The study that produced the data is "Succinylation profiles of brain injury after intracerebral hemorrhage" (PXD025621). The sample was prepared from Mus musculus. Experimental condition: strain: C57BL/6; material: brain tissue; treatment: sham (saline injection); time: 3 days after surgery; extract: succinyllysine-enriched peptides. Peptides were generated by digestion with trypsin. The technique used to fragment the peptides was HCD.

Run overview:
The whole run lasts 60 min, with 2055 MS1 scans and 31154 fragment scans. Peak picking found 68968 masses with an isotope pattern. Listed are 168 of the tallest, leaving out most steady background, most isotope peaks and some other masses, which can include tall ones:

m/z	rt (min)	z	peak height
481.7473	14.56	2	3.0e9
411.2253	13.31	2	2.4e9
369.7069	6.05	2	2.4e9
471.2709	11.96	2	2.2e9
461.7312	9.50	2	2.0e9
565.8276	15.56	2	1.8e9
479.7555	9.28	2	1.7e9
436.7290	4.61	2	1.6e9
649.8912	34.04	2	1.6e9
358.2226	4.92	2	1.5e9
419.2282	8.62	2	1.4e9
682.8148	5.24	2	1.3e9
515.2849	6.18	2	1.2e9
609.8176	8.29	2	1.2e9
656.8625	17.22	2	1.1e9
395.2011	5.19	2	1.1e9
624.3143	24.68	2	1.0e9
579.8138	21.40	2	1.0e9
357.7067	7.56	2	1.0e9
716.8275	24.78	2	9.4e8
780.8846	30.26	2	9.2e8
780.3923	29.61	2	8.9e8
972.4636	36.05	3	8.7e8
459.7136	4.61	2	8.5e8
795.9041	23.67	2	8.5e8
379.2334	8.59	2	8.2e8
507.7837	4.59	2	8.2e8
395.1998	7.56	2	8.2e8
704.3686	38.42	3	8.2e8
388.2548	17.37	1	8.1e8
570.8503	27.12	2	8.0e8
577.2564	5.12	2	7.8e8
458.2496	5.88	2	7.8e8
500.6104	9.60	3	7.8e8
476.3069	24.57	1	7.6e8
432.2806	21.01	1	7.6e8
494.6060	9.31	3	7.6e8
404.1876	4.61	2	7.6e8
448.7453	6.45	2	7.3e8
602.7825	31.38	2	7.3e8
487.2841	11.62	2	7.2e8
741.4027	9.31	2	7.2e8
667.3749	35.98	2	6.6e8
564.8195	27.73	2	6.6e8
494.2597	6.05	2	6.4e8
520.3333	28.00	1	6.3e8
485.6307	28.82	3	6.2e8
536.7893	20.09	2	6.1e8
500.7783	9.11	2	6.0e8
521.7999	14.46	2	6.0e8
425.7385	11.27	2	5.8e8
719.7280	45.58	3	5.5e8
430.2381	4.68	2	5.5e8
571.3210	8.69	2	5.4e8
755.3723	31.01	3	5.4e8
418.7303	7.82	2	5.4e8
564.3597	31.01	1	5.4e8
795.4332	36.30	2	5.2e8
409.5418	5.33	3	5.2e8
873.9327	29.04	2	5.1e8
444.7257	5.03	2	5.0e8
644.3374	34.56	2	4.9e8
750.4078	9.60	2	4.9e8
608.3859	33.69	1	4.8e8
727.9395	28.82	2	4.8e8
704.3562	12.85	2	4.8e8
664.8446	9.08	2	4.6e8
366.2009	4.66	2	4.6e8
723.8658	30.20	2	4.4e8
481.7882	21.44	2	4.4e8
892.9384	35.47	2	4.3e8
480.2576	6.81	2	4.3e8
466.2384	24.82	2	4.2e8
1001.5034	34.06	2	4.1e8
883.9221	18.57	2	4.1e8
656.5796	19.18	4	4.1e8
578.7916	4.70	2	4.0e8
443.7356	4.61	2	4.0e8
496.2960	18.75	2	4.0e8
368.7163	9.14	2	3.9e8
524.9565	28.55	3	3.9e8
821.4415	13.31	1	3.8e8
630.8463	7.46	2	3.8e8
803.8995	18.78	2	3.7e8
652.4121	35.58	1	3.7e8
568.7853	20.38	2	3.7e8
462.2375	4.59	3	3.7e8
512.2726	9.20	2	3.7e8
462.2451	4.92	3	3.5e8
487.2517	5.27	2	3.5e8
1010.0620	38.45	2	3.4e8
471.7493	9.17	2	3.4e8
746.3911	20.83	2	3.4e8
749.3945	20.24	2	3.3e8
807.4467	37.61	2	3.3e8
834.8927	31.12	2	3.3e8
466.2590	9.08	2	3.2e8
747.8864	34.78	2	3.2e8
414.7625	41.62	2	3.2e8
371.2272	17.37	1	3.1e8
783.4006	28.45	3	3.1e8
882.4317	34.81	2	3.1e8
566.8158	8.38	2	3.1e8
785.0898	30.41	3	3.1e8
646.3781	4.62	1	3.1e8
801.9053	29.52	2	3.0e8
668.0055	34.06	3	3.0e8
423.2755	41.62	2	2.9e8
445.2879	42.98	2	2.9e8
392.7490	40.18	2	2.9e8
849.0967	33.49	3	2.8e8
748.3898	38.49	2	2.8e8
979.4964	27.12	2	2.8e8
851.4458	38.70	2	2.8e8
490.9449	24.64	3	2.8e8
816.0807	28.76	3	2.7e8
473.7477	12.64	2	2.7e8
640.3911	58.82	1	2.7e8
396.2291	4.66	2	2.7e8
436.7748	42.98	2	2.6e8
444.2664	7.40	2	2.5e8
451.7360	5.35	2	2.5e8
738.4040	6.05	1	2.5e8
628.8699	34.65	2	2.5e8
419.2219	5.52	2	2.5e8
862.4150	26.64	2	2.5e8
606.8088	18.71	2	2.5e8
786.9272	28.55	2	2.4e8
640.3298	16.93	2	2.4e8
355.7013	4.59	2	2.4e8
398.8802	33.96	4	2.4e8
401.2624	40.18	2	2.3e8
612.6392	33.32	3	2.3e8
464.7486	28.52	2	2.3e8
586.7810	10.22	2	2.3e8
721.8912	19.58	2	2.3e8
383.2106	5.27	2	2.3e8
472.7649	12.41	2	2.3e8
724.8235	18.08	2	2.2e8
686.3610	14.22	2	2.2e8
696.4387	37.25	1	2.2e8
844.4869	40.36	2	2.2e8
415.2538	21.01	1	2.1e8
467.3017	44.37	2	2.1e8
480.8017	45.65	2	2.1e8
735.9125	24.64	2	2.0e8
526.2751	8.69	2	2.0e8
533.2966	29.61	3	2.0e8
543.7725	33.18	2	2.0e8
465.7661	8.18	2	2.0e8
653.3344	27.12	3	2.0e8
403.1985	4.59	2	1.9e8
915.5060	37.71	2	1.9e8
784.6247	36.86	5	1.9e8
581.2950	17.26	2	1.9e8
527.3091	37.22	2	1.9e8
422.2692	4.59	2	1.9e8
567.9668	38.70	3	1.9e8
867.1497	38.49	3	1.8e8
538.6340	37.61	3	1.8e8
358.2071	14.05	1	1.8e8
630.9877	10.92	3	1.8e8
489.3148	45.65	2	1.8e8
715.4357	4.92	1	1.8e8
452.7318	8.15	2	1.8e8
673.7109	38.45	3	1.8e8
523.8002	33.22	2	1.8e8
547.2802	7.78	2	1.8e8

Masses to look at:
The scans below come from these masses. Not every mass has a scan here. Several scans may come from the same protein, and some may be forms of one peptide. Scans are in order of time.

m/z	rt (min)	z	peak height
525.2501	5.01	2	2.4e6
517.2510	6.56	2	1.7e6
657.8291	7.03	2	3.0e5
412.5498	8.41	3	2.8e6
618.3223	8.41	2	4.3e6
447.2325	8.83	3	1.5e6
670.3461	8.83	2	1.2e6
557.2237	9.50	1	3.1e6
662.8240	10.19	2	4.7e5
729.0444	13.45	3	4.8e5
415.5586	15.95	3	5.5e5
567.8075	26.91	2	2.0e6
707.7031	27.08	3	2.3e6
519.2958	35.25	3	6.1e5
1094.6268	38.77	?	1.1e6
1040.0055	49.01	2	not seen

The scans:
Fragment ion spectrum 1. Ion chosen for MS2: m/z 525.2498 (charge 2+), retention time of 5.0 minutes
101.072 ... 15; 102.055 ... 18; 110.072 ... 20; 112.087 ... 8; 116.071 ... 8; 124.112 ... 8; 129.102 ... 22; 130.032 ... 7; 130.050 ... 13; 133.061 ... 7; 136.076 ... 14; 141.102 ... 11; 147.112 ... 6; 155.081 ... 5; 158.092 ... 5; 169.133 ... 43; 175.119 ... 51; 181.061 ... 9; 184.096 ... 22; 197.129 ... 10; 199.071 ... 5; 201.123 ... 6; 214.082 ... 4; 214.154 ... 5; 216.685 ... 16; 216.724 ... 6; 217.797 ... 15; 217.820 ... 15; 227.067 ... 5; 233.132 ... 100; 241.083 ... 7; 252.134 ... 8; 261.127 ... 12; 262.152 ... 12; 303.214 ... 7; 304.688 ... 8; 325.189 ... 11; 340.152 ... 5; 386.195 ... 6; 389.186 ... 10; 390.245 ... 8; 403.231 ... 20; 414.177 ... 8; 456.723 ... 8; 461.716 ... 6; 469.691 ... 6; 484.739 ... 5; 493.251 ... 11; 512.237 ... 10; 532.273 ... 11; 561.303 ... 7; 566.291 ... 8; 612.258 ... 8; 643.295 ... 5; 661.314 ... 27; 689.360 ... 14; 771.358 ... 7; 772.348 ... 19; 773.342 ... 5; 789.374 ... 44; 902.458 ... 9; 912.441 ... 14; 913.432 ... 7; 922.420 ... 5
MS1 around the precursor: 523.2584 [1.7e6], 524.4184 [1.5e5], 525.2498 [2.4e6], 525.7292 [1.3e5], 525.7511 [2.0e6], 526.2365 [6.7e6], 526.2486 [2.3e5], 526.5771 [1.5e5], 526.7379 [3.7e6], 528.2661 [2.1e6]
Top candidate: M[Oxidation]LQEEK[Succinyl]R, 0.50; else M[Oxidation]LQEDELR, 0.50
More than one peptide fits the precursor and some of the fragments.
From: Mitochondrial potassium channel (Ccdc51, Q3URS9), if the peptide is right
Interpreted peaks, taking the likeliest candidate: 233.13 (a2), 175.12 (y1), 789.37 (y5), 661.31 (y4), 403.23 (y2), 772.35 (y5-NH3), 102.06 (imm E), 101.07 (imm Q), 261.13 (b2), 325.19 (b3-CH4SO), 532.27 (y3), 493.25 (precursor-CH4SO++), 389.19 (b3), 197.13 (b2-CH4SO), 902.46 (y6), 112.09 (imm R-NH3), 771.36 (y5-H2O), 158.09 (y1-NH3)

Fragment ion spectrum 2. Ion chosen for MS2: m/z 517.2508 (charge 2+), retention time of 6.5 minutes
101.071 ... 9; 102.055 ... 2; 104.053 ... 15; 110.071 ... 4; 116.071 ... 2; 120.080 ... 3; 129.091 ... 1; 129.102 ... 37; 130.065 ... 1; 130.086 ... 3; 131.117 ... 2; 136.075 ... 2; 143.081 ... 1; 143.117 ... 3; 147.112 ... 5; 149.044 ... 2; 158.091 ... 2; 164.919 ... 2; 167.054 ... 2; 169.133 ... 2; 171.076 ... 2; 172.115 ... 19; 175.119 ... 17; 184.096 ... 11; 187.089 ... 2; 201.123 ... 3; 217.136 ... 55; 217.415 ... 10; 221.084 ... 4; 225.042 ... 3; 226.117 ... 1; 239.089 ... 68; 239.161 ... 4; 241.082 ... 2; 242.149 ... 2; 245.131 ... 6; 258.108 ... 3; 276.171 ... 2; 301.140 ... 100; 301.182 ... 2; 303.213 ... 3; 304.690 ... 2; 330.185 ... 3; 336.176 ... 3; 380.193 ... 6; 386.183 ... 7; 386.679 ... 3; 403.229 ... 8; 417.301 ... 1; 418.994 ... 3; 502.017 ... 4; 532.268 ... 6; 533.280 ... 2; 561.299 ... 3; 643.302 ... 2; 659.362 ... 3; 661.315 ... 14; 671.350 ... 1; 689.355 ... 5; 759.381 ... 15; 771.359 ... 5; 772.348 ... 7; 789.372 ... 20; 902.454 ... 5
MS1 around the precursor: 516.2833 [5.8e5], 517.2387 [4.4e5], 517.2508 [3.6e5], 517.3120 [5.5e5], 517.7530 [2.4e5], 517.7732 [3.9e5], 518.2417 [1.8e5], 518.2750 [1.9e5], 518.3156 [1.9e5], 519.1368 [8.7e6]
Top candidate: MLQEEK[Succinyl]R, 0.75; else MLQEDELR, 0.20
More than one peptide fits the precursor and some of the fragments.
From: Mitochondrial potassium channel (Ccdc51, Q3URS9), if the peptide is right
Interpreted peaks, taking the likeliest candidate: 217.14 (a2), 789.37 (y5), 175.12 (y1), 104.05 (imm M), 661.32 (y4), 101.07 (imm Q), 403.23 (y2), 386.18 (y5-H2O++), 772.35 (y5-NH3), 245.13 (b2), 532.27 (y3), 771.36 (y5-H2O), 902.45 (y6), 386.68 (y5-NH3++), 158.09 (y1-NH3), 643.30 (y4-H2O), 102.06 (imm E)

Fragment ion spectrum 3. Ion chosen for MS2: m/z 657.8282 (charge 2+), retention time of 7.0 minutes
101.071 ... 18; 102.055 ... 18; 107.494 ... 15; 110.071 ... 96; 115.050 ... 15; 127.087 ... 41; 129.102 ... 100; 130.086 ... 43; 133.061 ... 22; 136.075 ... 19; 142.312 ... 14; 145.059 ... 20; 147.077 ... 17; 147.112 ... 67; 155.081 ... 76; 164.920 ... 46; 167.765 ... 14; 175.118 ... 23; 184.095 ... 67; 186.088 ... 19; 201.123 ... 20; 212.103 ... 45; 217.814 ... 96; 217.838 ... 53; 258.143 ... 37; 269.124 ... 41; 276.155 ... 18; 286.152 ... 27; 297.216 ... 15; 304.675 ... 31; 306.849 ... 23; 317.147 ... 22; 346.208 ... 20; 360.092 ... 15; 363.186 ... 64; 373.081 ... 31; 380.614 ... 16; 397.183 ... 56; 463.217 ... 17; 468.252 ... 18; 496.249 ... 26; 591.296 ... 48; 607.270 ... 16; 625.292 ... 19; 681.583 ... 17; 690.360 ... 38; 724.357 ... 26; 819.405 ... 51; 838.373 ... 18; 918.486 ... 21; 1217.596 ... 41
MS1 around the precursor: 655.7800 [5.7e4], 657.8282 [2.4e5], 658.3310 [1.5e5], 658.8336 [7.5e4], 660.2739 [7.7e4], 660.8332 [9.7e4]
Top candidate: PGGGQVEVK[Succinyl]SEK, 0.90
From: Microtubule-associated protein tau (Mapt, P10637)
Interpreted peaks: 129.10 (y1-H2O), 155.08 (b2), 147.11 (y1), 363.19 (y3), 397.18 (b5), 819.41 (y6), 591.30 (y4), 212.10 (b3), 130.09 (y1-NH3), 1217.60 (y11), 269.12 (b4), 127.09 (a2), 690.36 (y5), 258.14 (y2-H2O), 724.36 (b8), 496.25 (b6), 186.09 (int. GQ), 625.29 (b7), 101.07 (imm Q), 276.16 (y2), 102.06 (imm E), 468.25 (a6), 115.05 (int. GG)

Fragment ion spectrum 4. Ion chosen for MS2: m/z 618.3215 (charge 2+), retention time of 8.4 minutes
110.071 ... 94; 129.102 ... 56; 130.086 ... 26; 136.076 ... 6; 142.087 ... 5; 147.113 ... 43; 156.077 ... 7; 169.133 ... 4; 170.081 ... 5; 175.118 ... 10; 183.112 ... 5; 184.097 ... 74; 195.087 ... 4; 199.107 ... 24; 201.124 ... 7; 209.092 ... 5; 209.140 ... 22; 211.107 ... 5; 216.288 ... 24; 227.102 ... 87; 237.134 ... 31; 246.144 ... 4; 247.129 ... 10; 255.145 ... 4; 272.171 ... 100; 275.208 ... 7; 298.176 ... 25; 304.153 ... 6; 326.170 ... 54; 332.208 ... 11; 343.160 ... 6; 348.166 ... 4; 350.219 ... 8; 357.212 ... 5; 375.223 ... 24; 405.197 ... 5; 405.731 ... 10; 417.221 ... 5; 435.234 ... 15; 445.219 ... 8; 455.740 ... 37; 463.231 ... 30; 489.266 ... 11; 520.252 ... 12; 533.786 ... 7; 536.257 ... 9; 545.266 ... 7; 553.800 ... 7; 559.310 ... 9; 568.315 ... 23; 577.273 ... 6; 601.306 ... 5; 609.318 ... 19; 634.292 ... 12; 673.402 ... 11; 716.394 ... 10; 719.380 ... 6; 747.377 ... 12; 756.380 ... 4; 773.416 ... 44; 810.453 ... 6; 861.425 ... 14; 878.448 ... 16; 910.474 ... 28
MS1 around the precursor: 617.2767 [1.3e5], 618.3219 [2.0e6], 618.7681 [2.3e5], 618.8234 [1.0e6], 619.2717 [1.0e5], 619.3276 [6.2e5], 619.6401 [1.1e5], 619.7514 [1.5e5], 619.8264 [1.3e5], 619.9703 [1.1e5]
Top candidate: HK[Succinyl]PGGGQVEVK, 0.90
From: Microtubule-associated protein tau (Mapt, P10637)
Interpreted peaks: 110.07 (imm H), 129.10 (y1-H2O), 773.42 (y8), 147.11 (y1), 463.23 (b3), 130.09 (y1-NH3), 375.22 (y3), 609.32 (precursor-H2O++), 435.23 (a3), 861.43 (b8), 520.25 (b4), 634.29 (b6), 716.39 (y7), 536.26 (b10-H2O++), 445.22 (b3-H2O), 545.27 (b10++), 577.27 (b5), 357.21 (y3-H2O), 756.38 (y8-NH3), 348.17 (b2-H2O)

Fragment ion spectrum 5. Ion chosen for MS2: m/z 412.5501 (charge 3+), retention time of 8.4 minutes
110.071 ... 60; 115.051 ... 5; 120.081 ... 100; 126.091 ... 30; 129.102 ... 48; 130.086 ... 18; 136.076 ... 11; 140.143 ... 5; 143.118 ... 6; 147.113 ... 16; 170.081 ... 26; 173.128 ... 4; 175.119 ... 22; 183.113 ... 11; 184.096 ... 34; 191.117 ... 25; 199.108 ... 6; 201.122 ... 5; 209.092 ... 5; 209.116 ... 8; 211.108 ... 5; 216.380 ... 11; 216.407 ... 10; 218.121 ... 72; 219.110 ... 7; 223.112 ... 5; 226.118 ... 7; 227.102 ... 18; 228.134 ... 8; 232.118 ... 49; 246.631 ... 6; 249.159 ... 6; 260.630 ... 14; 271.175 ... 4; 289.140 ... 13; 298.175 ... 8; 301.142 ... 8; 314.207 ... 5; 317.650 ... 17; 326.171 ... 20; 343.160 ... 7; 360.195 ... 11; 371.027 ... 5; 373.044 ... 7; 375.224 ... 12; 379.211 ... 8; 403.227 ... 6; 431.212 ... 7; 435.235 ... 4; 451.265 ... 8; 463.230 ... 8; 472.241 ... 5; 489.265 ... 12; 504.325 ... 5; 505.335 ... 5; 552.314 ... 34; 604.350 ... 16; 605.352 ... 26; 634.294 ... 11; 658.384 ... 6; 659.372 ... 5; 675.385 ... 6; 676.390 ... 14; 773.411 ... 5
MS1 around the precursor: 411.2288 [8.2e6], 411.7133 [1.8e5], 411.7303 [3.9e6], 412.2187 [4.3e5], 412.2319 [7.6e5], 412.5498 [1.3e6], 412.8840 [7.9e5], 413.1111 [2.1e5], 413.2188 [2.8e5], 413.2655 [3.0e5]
The same neutral mass as scan 4, in a different charge state and at about the same time. Shared peaks include scan 4's b3, b6, y1, y3 and y8.
Top candidate: HK[Succinyl]PGGGQVEVK, 0.90
From: Microtubule-associated protein tau (Mapt, P10637)
Interpreted peaks: 110.07 (imm H), 232.12 (b3++), 129.10 (y1-H2O), 130.09 (y1-NH3), 317.65 (b6++), 147.11 (y1), 260.63 (b4++), 289.14 (b5++), 375.22 (y3), 634.29 (b6), 463.23 (b3), 431.21 (b8++), 773.41 (y8), 659.37 (y6), 223.11 (b3-H2O++), 435.24 (a3)

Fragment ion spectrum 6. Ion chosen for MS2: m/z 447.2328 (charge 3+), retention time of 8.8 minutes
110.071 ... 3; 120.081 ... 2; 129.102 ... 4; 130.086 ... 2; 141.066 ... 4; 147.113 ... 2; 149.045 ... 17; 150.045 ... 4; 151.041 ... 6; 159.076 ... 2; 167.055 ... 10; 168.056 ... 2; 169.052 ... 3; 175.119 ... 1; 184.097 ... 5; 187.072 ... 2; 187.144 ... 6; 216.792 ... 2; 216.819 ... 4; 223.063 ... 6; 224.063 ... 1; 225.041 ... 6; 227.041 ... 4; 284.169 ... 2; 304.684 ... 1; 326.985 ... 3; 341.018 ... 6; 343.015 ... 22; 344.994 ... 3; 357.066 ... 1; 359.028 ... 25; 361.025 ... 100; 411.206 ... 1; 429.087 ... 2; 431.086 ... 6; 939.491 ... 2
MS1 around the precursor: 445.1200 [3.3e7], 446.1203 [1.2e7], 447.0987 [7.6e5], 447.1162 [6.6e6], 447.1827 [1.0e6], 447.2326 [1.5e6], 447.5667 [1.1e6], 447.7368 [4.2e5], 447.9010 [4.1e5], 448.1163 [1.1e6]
Top candidate: ADTIAK[Succinyl]NELHK, 0.90
From: Septin-11 (Septin11, Q8C1B7)
Interpreted peaks: 129.10 (y1-H2O), 110.07 (imm H), 147.11 (y1), 284.17 (y2), 159.08 (a2), 187.07 (b2), 939.49 (y7), 130.09 (y1-NH3)

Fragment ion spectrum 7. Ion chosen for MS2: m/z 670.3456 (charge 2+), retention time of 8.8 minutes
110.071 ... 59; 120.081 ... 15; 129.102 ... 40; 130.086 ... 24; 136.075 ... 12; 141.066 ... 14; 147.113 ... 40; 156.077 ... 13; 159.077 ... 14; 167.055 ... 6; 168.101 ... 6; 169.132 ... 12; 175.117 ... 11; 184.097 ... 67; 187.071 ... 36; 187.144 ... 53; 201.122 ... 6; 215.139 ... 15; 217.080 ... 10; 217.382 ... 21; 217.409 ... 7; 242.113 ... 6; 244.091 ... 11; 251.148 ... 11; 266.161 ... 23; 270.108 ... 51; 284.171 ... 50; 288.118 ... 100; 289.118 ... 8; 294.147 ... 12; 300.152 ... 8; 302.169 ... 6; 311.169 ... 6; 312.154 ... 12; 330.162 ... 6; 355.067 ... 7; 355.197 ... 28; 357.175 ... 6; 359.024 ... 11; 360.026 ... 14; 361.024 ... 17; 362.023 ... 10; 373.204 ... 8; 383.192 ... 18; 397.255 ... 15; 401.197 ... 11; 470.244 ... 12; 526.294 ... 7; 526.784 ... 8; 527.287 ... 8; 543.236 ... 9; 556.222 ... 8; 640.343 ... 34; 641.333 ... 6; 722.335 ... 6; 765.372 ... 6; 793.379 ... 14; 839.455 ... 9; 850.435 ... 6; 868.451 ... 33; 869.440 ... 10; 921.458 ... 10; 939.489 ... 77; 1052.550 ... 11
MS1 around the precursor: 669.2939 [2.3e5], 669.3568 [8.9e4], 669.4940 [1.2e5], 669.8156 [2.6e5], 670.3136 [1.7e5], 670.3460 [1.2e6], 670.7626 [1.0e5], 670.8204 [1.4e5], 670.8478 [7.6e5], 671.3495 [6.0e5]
Same neutral mass as scan 6, in a different charge state and at about the same time. The peaks in common include scan 6's b2, y1, y2 and y7.
Top candidate: ADTIAK[Succinyl]NELHK, 0.99
From: Septin-11 (Septin11, Q8C1B7)
Interpreted peaks: 288.12 (b3), 939.49 (y7), 110.07 (imm H), 187.14 (int. TI-CO), 270.11 (b3-H2O), 284.17 (y2), 129.10 (y1-H2O), 147.11 (y1), 187.07 (b2), 640.34 (y5), 868.45 (y6), 130.09 (y1-NH3), 266.16 (y2-H2O), 383.19 (b4-H2O), 215.14 (int. TI), 397.26 (y3), 159.08 (a2), 312.15 (int. DTI-H2O), 470.24 (y7++), 401.20 (b4), 244.09 (int. NE), 251.15 (int. LH), 217.08 (int. DT), 543.24 (int. AK[Succinyl]NE), 527.29 (y8++ iso1), 300.15 (int. AK[Succinyl]), 526.78 (y8++), 526.29 (y4), 357.18 (int. NEL), 330.16 (int. DTI), 850.44 (y6-H2O)

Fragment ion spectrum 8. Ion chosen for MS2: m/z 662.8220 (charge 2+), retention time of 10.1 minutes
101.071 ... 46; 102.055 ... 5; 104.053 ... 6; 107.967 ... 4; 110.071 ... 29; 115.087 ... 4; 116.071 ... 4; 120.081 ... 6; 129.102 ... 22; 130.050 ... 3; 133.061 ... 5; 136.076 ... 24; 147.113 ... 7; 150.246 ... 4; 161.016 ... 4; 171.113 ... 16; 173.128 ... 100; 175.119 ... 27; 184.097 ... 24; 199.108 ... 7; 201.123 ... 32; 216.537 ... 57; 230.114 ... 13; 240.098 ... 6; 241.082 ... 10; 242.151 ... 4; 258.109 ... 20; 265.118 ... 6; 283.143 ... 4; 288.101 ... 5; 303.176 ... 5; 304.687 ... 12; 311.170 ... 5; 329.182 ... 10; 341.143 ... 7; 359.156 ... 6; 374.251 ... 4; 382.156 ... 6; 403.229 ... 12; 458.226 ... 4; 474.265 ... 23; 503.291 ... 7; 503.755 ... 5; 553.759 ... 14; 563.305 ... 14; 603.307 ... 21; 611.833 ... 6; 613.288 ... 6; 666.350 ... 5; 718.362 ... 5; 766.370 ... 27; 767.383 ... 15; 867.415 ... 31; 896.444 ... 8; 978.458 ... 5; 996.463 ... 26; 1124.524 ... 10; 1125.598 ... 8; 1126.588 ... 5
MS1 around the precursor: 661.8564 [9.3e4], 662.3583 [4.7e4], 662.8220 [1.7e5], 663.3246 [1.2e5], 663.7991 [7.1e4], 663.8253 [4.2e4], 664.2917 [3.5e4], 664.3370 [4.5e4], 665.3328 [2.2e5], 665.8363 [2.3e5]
Top candidate: SLQETYEAK[Succinyl]R, 0.90
From: Septin-11 (Septin11, Q8C1B7) (or a close relative)
Interpreted peaks: 173.13 (a2), 101.07 (imm Q), 201.12 (b2), 867.42 (y6), 766.37 (y5), 175.12 (y1), 996.46 (y7), 136.08 (imm Y), 474.27 (y3), 603.31 (y4), 258.11 (int. QE), 553.76 (y8-H2O++), 230.11 (int. QE-CO), 403.23 (y2), 1124.52 (y8), 329.18 (b3), 341.14 (int. QET-H2O), 359.16 (int. QET), 240.10 (int. QE-H2O), 265.12 (int. TY), 102.06 (imm E), 978.46 (y7-H2O), 311.17 (b3-H2O), 242.15 (int. LQ), 458.23 (b4)

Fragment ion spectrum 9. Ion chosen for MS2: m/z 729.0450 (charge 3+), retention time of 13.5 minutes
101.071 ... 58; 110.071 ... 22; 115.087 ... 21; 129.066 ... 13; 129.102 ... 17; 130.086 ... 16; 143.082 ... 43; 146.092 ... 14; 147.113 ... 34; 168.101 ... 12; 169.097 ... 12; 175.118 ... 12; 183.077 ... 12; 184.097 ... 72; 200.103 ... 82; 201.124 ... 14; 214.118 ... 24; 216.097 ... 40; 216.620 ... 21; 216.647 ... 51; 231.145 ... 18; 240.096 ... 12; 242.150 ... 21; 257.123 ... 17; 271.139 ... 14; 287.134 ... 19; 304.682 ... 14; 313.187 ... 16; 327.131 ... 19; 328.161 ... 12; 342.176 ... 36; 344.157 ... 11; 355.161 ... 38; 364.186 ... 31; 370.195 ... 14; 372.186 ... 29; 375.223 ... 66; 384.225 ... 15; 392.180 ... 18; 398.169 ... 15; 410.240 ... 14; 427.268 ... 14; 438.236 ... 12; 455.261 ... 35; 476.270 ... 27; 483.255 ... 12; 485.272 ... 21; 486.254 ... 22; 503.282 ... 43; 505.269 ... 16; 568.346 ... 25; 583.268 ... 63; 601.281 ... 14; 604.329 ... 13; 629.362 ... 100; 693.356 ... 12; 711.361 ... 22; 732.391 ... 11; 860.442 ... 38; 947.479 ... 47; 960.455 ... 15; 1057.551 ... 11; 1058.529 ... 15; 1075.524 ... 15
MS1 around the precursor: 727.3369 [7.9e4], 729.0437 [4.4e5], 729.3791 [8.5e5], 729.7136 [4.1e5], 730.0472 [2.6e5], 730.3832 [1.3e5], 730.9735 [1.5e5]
Top candidate: AAAQLLQSQAQQSGAQQTK[Succinyl]K, 0.99
From: Septin-11 (Septin11, Q8C1B7)
Interpreted peaks: 375.22 (y2), 101.07 (imm Q), 947.48 (y8), 143.08 (b2), 216.10 (int. SGA), 860.44 (y7), 342.18 (b4), 455.26 (b5), 147.11 (y1), 476.27 (y3), 568.35 (b6), 214.12 (b3), 115.09 (a2), 287.13 (int. SQA), 257.12 (int. GAQ), 129.10 (y1-H2O), 313.19 (int. AQL), 130.09 (y1-NH3), 384.23 (int. AAQL), 427.27 (a5), 271.14 (int. AAQ), 604.33 (y4), 438.24 (b5-NH3), 328.16 (int. QAQ), 1057.55 (y19++), 732.39 (y5), 344.16 (int. QSQ)

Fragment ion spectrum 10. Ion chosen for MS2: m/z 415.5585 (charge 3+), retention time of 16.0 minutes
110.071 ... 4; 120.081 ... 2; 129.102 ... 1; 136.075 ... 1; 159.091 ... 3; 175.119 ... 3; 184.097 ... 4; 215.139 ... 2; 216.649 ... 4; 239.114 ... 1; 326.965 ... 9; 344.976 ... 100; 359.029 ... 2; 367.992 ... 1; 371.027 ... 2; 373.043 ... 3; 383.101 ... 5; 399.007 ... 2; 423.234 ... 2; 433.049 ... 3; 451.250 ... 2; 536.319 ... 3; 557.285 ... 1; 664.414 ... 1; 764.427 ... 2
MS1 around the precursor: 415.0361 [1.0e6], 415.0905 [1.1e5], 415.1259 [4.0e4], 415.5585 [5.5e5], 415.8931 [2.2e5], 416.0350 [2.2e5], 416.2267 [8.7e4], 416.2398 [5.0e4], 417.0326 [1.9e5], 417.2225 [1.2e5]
Top candidate: IETHK[Succinyl]LTFR, 0.90
From: Microtubule-associated protein tau (Mapt, P10637)
Interpreted peaks: 110.07 (imm H), 536.32 (y4), 175.12 (y1), 451.25 (y6++), 764.43 (y5), 120.08 (imm F), 423.23 (y3), 215.14 (a2), 557.29 (y8-H2O++)

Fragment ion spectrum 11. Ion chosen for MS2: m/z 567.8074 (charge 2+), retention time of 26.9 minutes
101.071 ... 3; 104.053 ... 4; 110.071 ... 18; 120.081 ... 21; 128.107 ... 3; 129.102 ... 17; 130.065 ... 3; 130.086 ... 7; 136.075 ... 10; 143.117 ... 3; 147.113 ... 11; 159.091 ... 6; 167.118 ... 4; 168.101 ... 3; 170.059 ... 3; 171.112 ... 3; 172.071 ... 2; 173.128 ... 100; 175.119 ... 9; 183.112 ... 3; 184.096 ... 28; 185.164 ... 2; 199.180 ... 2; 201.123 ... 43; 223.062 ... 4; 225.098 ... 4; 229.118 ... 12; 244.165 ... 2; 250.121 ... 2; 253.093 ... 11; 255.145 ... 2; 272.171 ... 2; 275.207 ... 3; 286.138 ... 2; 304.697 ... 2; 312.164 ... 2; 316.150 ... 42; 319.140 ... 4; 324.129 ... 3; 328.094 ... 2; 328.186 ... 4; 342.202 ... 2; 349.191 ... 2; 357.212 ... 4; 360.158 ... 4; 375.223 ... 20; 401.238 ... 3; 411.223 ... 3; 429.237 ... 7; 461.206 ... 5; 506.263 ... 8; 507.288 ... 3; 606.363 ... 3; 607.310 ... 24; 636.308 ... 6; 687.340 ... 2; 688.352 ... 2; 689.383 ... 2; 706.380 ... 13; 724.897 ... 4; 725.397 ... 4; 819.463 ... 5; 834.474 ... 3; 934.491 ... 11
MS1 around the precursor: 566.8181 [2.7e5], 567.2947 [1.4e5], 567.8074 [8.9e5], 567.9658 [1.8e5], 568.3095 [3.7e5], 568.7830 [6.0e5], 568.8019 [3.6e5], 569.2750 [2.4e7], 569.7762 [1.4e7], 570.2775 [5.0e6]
Top candidate: SLDLVTMK[Succinyl]K, 0.99
From: Septin-11 (Septin11, Q8C1B7) (or a close relative)
Interpreted peaks: 173.13 (a2), 201.12 (b2), 316.15 (b3), 607.31 (y4), 375.22 (y2), 129.10 (y1-H2O), 706.38 (y5), 229.12 (int. LD), 934.49 (y7), 147.11 (y1), 506.26 (y3), 429.24 (b4), 130.09 (y1-NH3), 819.46 (y6), 461.21 (int. TMK[Succinyl]), 104.05 (imm M), 328.19 (int. DLV), 357.21 (y2-H2O), 360.16 (int. MK[Succinyl]), 411.22 (b4-H2O), 401.24 (a4), 183.11 (b2-H2O), 342.20 (int. LDL)

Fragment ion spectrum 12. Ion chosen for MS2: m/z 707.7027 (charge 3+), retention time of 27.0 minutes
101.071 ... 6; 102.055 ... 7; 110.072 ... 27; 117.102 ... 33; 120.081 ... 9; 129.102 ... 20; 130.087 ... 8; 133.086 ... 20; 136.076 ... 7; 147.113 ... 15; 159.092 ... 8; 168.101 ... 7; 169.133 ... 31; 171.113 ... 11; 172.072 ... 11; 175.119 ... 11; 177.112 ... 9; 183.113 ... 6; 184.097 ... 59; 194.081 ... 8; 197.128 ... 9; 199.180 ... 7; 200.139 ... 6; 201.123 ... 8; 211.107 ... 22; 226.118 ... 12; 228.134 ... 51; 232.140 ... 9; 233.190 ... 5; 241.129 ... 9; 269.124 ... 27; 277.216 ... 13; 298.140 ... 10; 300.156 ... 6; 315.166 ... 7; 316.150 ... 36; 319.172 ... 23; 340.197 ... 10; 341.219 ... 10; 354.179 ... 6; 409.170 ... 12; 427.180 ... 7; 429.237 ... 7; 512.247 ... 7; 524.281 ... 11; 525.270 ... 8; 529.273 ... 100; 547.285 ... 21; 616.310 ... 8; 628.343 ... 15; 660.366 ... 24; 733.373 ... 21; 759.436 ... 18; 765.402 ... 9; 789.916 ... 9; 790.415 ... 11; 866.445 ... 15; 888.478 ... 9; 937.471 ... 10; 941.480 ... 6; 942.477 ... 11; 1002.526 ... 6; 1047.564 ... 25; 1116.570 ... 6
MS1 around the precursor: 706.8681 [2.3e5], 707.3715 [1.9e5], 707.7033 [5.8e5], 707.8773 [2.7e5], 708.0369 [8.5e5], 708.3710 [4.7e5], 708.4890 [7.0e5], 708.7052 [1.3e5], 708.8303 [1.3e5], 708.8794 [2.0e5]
Top candidate: VQSK[Succinyl]IGSLDNITHVPGGGNK, 0.99
From: Microtubule-associated protein tau (Mapt, P10637)
Interpreted peaks: 529.27 (y6), 228.13 (b2), 316.15 (int. SLD), 269.12 (int. PGGG), 110.07 (imm H), 211.11 (b2-NH3), 547.29 (y11++), 733.37 (y15++), 129.10 (y1-H2O), 866.45 (y9), 628.34 (y7), 147.11 (y1), 172.07 (int. GGG), 790.42 (y16++ iso1), 298.14 (b3-NH3), 789.92 (y16++), 765.40 (y8), 130.09 (y1-NH3), 525.27 (b4-H2O), 429.24 (int. SK[Succinyl]I), 512.25 (y6-NH3), 315.17 (b3), 200.14 (a2), 101.07 (imm Q)

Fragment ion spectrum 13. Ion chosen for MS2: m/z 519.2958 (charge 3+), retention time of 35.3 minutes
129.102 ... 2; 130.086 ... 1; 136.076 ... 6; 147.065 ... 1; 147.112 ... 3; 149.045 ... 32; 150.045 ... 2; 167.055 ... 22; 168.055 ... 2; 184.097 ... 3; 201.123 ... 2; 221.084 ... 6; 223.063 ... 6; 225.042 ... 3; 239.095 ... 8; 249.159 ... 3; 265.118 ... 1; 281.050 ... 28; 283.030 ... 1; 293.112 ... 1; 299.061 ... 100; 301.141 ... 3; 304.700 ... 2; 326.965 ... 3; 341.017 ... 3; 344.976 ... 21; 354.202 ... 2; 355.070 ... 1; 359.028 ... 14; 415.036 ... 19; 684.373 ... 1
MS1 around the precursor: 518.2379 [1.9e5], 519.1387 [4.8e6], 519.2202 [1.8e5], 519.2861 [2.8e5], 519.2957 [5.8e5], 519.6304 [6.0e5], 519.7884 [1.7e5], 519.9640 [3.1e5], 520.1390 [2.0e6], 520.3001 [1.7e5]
Top candidate: IYEVEK[Succinyl]AIHLLK, 0.35
From: Large ribosomal subunit protein uL1m (Mrpl1, Q99N96), if the peptide is right
Interpreted peaks: 136.08 (imm Y), 249.16 (a2), 147.11 (y1), 129.10 (y1-H2O), 130.09 (y1-NH3)

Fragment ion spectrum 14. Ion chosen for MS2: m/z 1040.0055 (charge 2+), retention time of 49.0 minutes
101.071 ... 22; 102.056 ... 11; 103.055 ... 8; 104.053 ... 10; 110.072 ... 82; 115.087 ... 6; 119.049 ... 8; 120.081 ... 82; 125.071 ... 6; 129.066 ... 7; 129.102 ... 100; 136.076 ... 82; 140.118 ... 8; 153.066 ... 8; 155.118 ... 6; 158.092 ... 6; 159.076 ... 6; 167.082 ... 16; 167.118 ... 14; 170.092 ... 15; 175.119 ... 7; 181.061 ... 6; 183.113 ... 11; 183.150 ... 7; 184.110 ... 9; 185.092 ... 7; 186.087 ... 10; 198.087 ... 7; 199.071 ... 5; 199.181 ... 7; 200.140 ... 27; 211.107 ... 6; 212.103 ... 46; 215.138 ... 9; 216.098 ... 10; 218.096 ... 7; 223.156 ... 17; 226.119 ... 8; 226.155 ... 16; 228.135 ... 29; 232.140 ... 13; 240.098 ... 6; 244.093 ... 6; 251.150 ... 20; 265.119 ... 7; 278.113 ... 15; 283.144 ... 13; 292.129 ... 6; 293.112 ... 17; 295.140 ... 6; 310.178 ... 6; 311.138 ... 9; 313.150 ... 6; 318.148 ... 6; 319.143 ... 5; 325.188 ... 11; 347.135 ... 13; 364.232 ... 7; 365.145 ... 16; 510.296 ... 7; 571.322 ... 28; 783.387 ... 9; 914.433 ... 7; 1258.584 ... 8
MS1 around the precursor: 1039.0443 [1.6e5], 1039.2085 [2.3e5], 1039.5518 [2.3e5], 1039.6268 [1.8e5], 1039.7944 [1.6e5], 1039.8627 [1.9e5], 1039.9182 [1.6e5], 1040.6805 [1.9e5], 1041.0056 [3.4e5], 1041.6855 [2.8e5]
Top candidate: YNSMVLIC[Carbamidomethyl]ALMGSESLYK, 0.90
From: Rap1 GTPase-GDP dissociation stimulator 1 (Rap1gds1, E9Q912)
Interpreted peaks: 129.10 (y1-H2O), 136.08 (imm Y), 365.15 (b3), 278.11 (b2), 347.14 (b3-H2O), 102.06 (imm E), 104.05 (imm M), 783.39 (y7), 1258.58 (y11), 510.30 (y4), 914.43 (y8), 310.18 (y2)

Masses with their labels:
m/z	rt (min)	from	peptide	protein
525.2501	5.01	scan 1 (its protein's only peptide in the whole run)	M[Oxidation]LQEEK[Succinyl]R (uncertain)	Ccdc51, if the peptide is right (rests on one peptide)
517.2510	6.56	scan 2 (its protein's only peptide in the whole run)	MLQEEK[Succinyl]R (uncertain)	Ccdc51, if the peptide is right (rests on one peptide)
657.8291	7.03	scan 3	PGGGQVEVK[Succinyl]SEK	Mapt
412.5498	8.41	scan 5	HK[Succinyl]PGGGQVEVK	Mapt
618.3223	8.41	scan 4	HK[Succinyl]PGGGQVEVK	Mapt
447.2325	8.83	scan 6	ADTIAK[Succinyl]NELHK	Septin11
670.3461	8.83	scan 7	ADTIAK[Succinyl]NELHK	Septin11
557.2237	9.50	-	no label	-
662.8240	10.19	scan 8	SLQETYEAK[Succinyl]R	Septin11 (or a close relative)
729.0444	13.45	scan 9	AAAQLLQSQAQQSGAQQTK[Succinyl]K	Septin11
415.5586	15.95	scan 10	IETHK[Succinyl]LTFR	Mapt
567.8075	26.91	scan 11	SLDLVTMK[Succinyl]K	Septin11 (or a close relative)
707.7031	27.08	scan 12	VQSK[Succinyl]IGSLDNITHVPGGGNK	Mapt
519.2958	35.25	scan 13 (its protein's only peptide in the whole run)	IYEVEK[Succinyl]AIHLLK (only a guess)	Mrpl1, if the peptide is right (rests on one peptide)
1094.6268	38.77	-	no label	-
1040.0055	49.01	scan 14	YNSMVLIC[Carbamidomethyl]ALMGSESLYK	Rap1gds1

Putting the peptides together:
- Scans 3, 4, 5, 10 and 12: 4 peptides of Microtubule-associated protein tau (Mapt, P10637). These scans cover residues 622-635, 642-661 and 663-671 of its 733 residues.
- Scans 6, 7, 8, 9 and 11: 4 peptides of Septin-11 (Septin11, Q8C1B7). These scans cover residues 163-171, 185-195, 318-327 and 400-419 of its 431 residues. 2 of the peptides could also come from a close relative.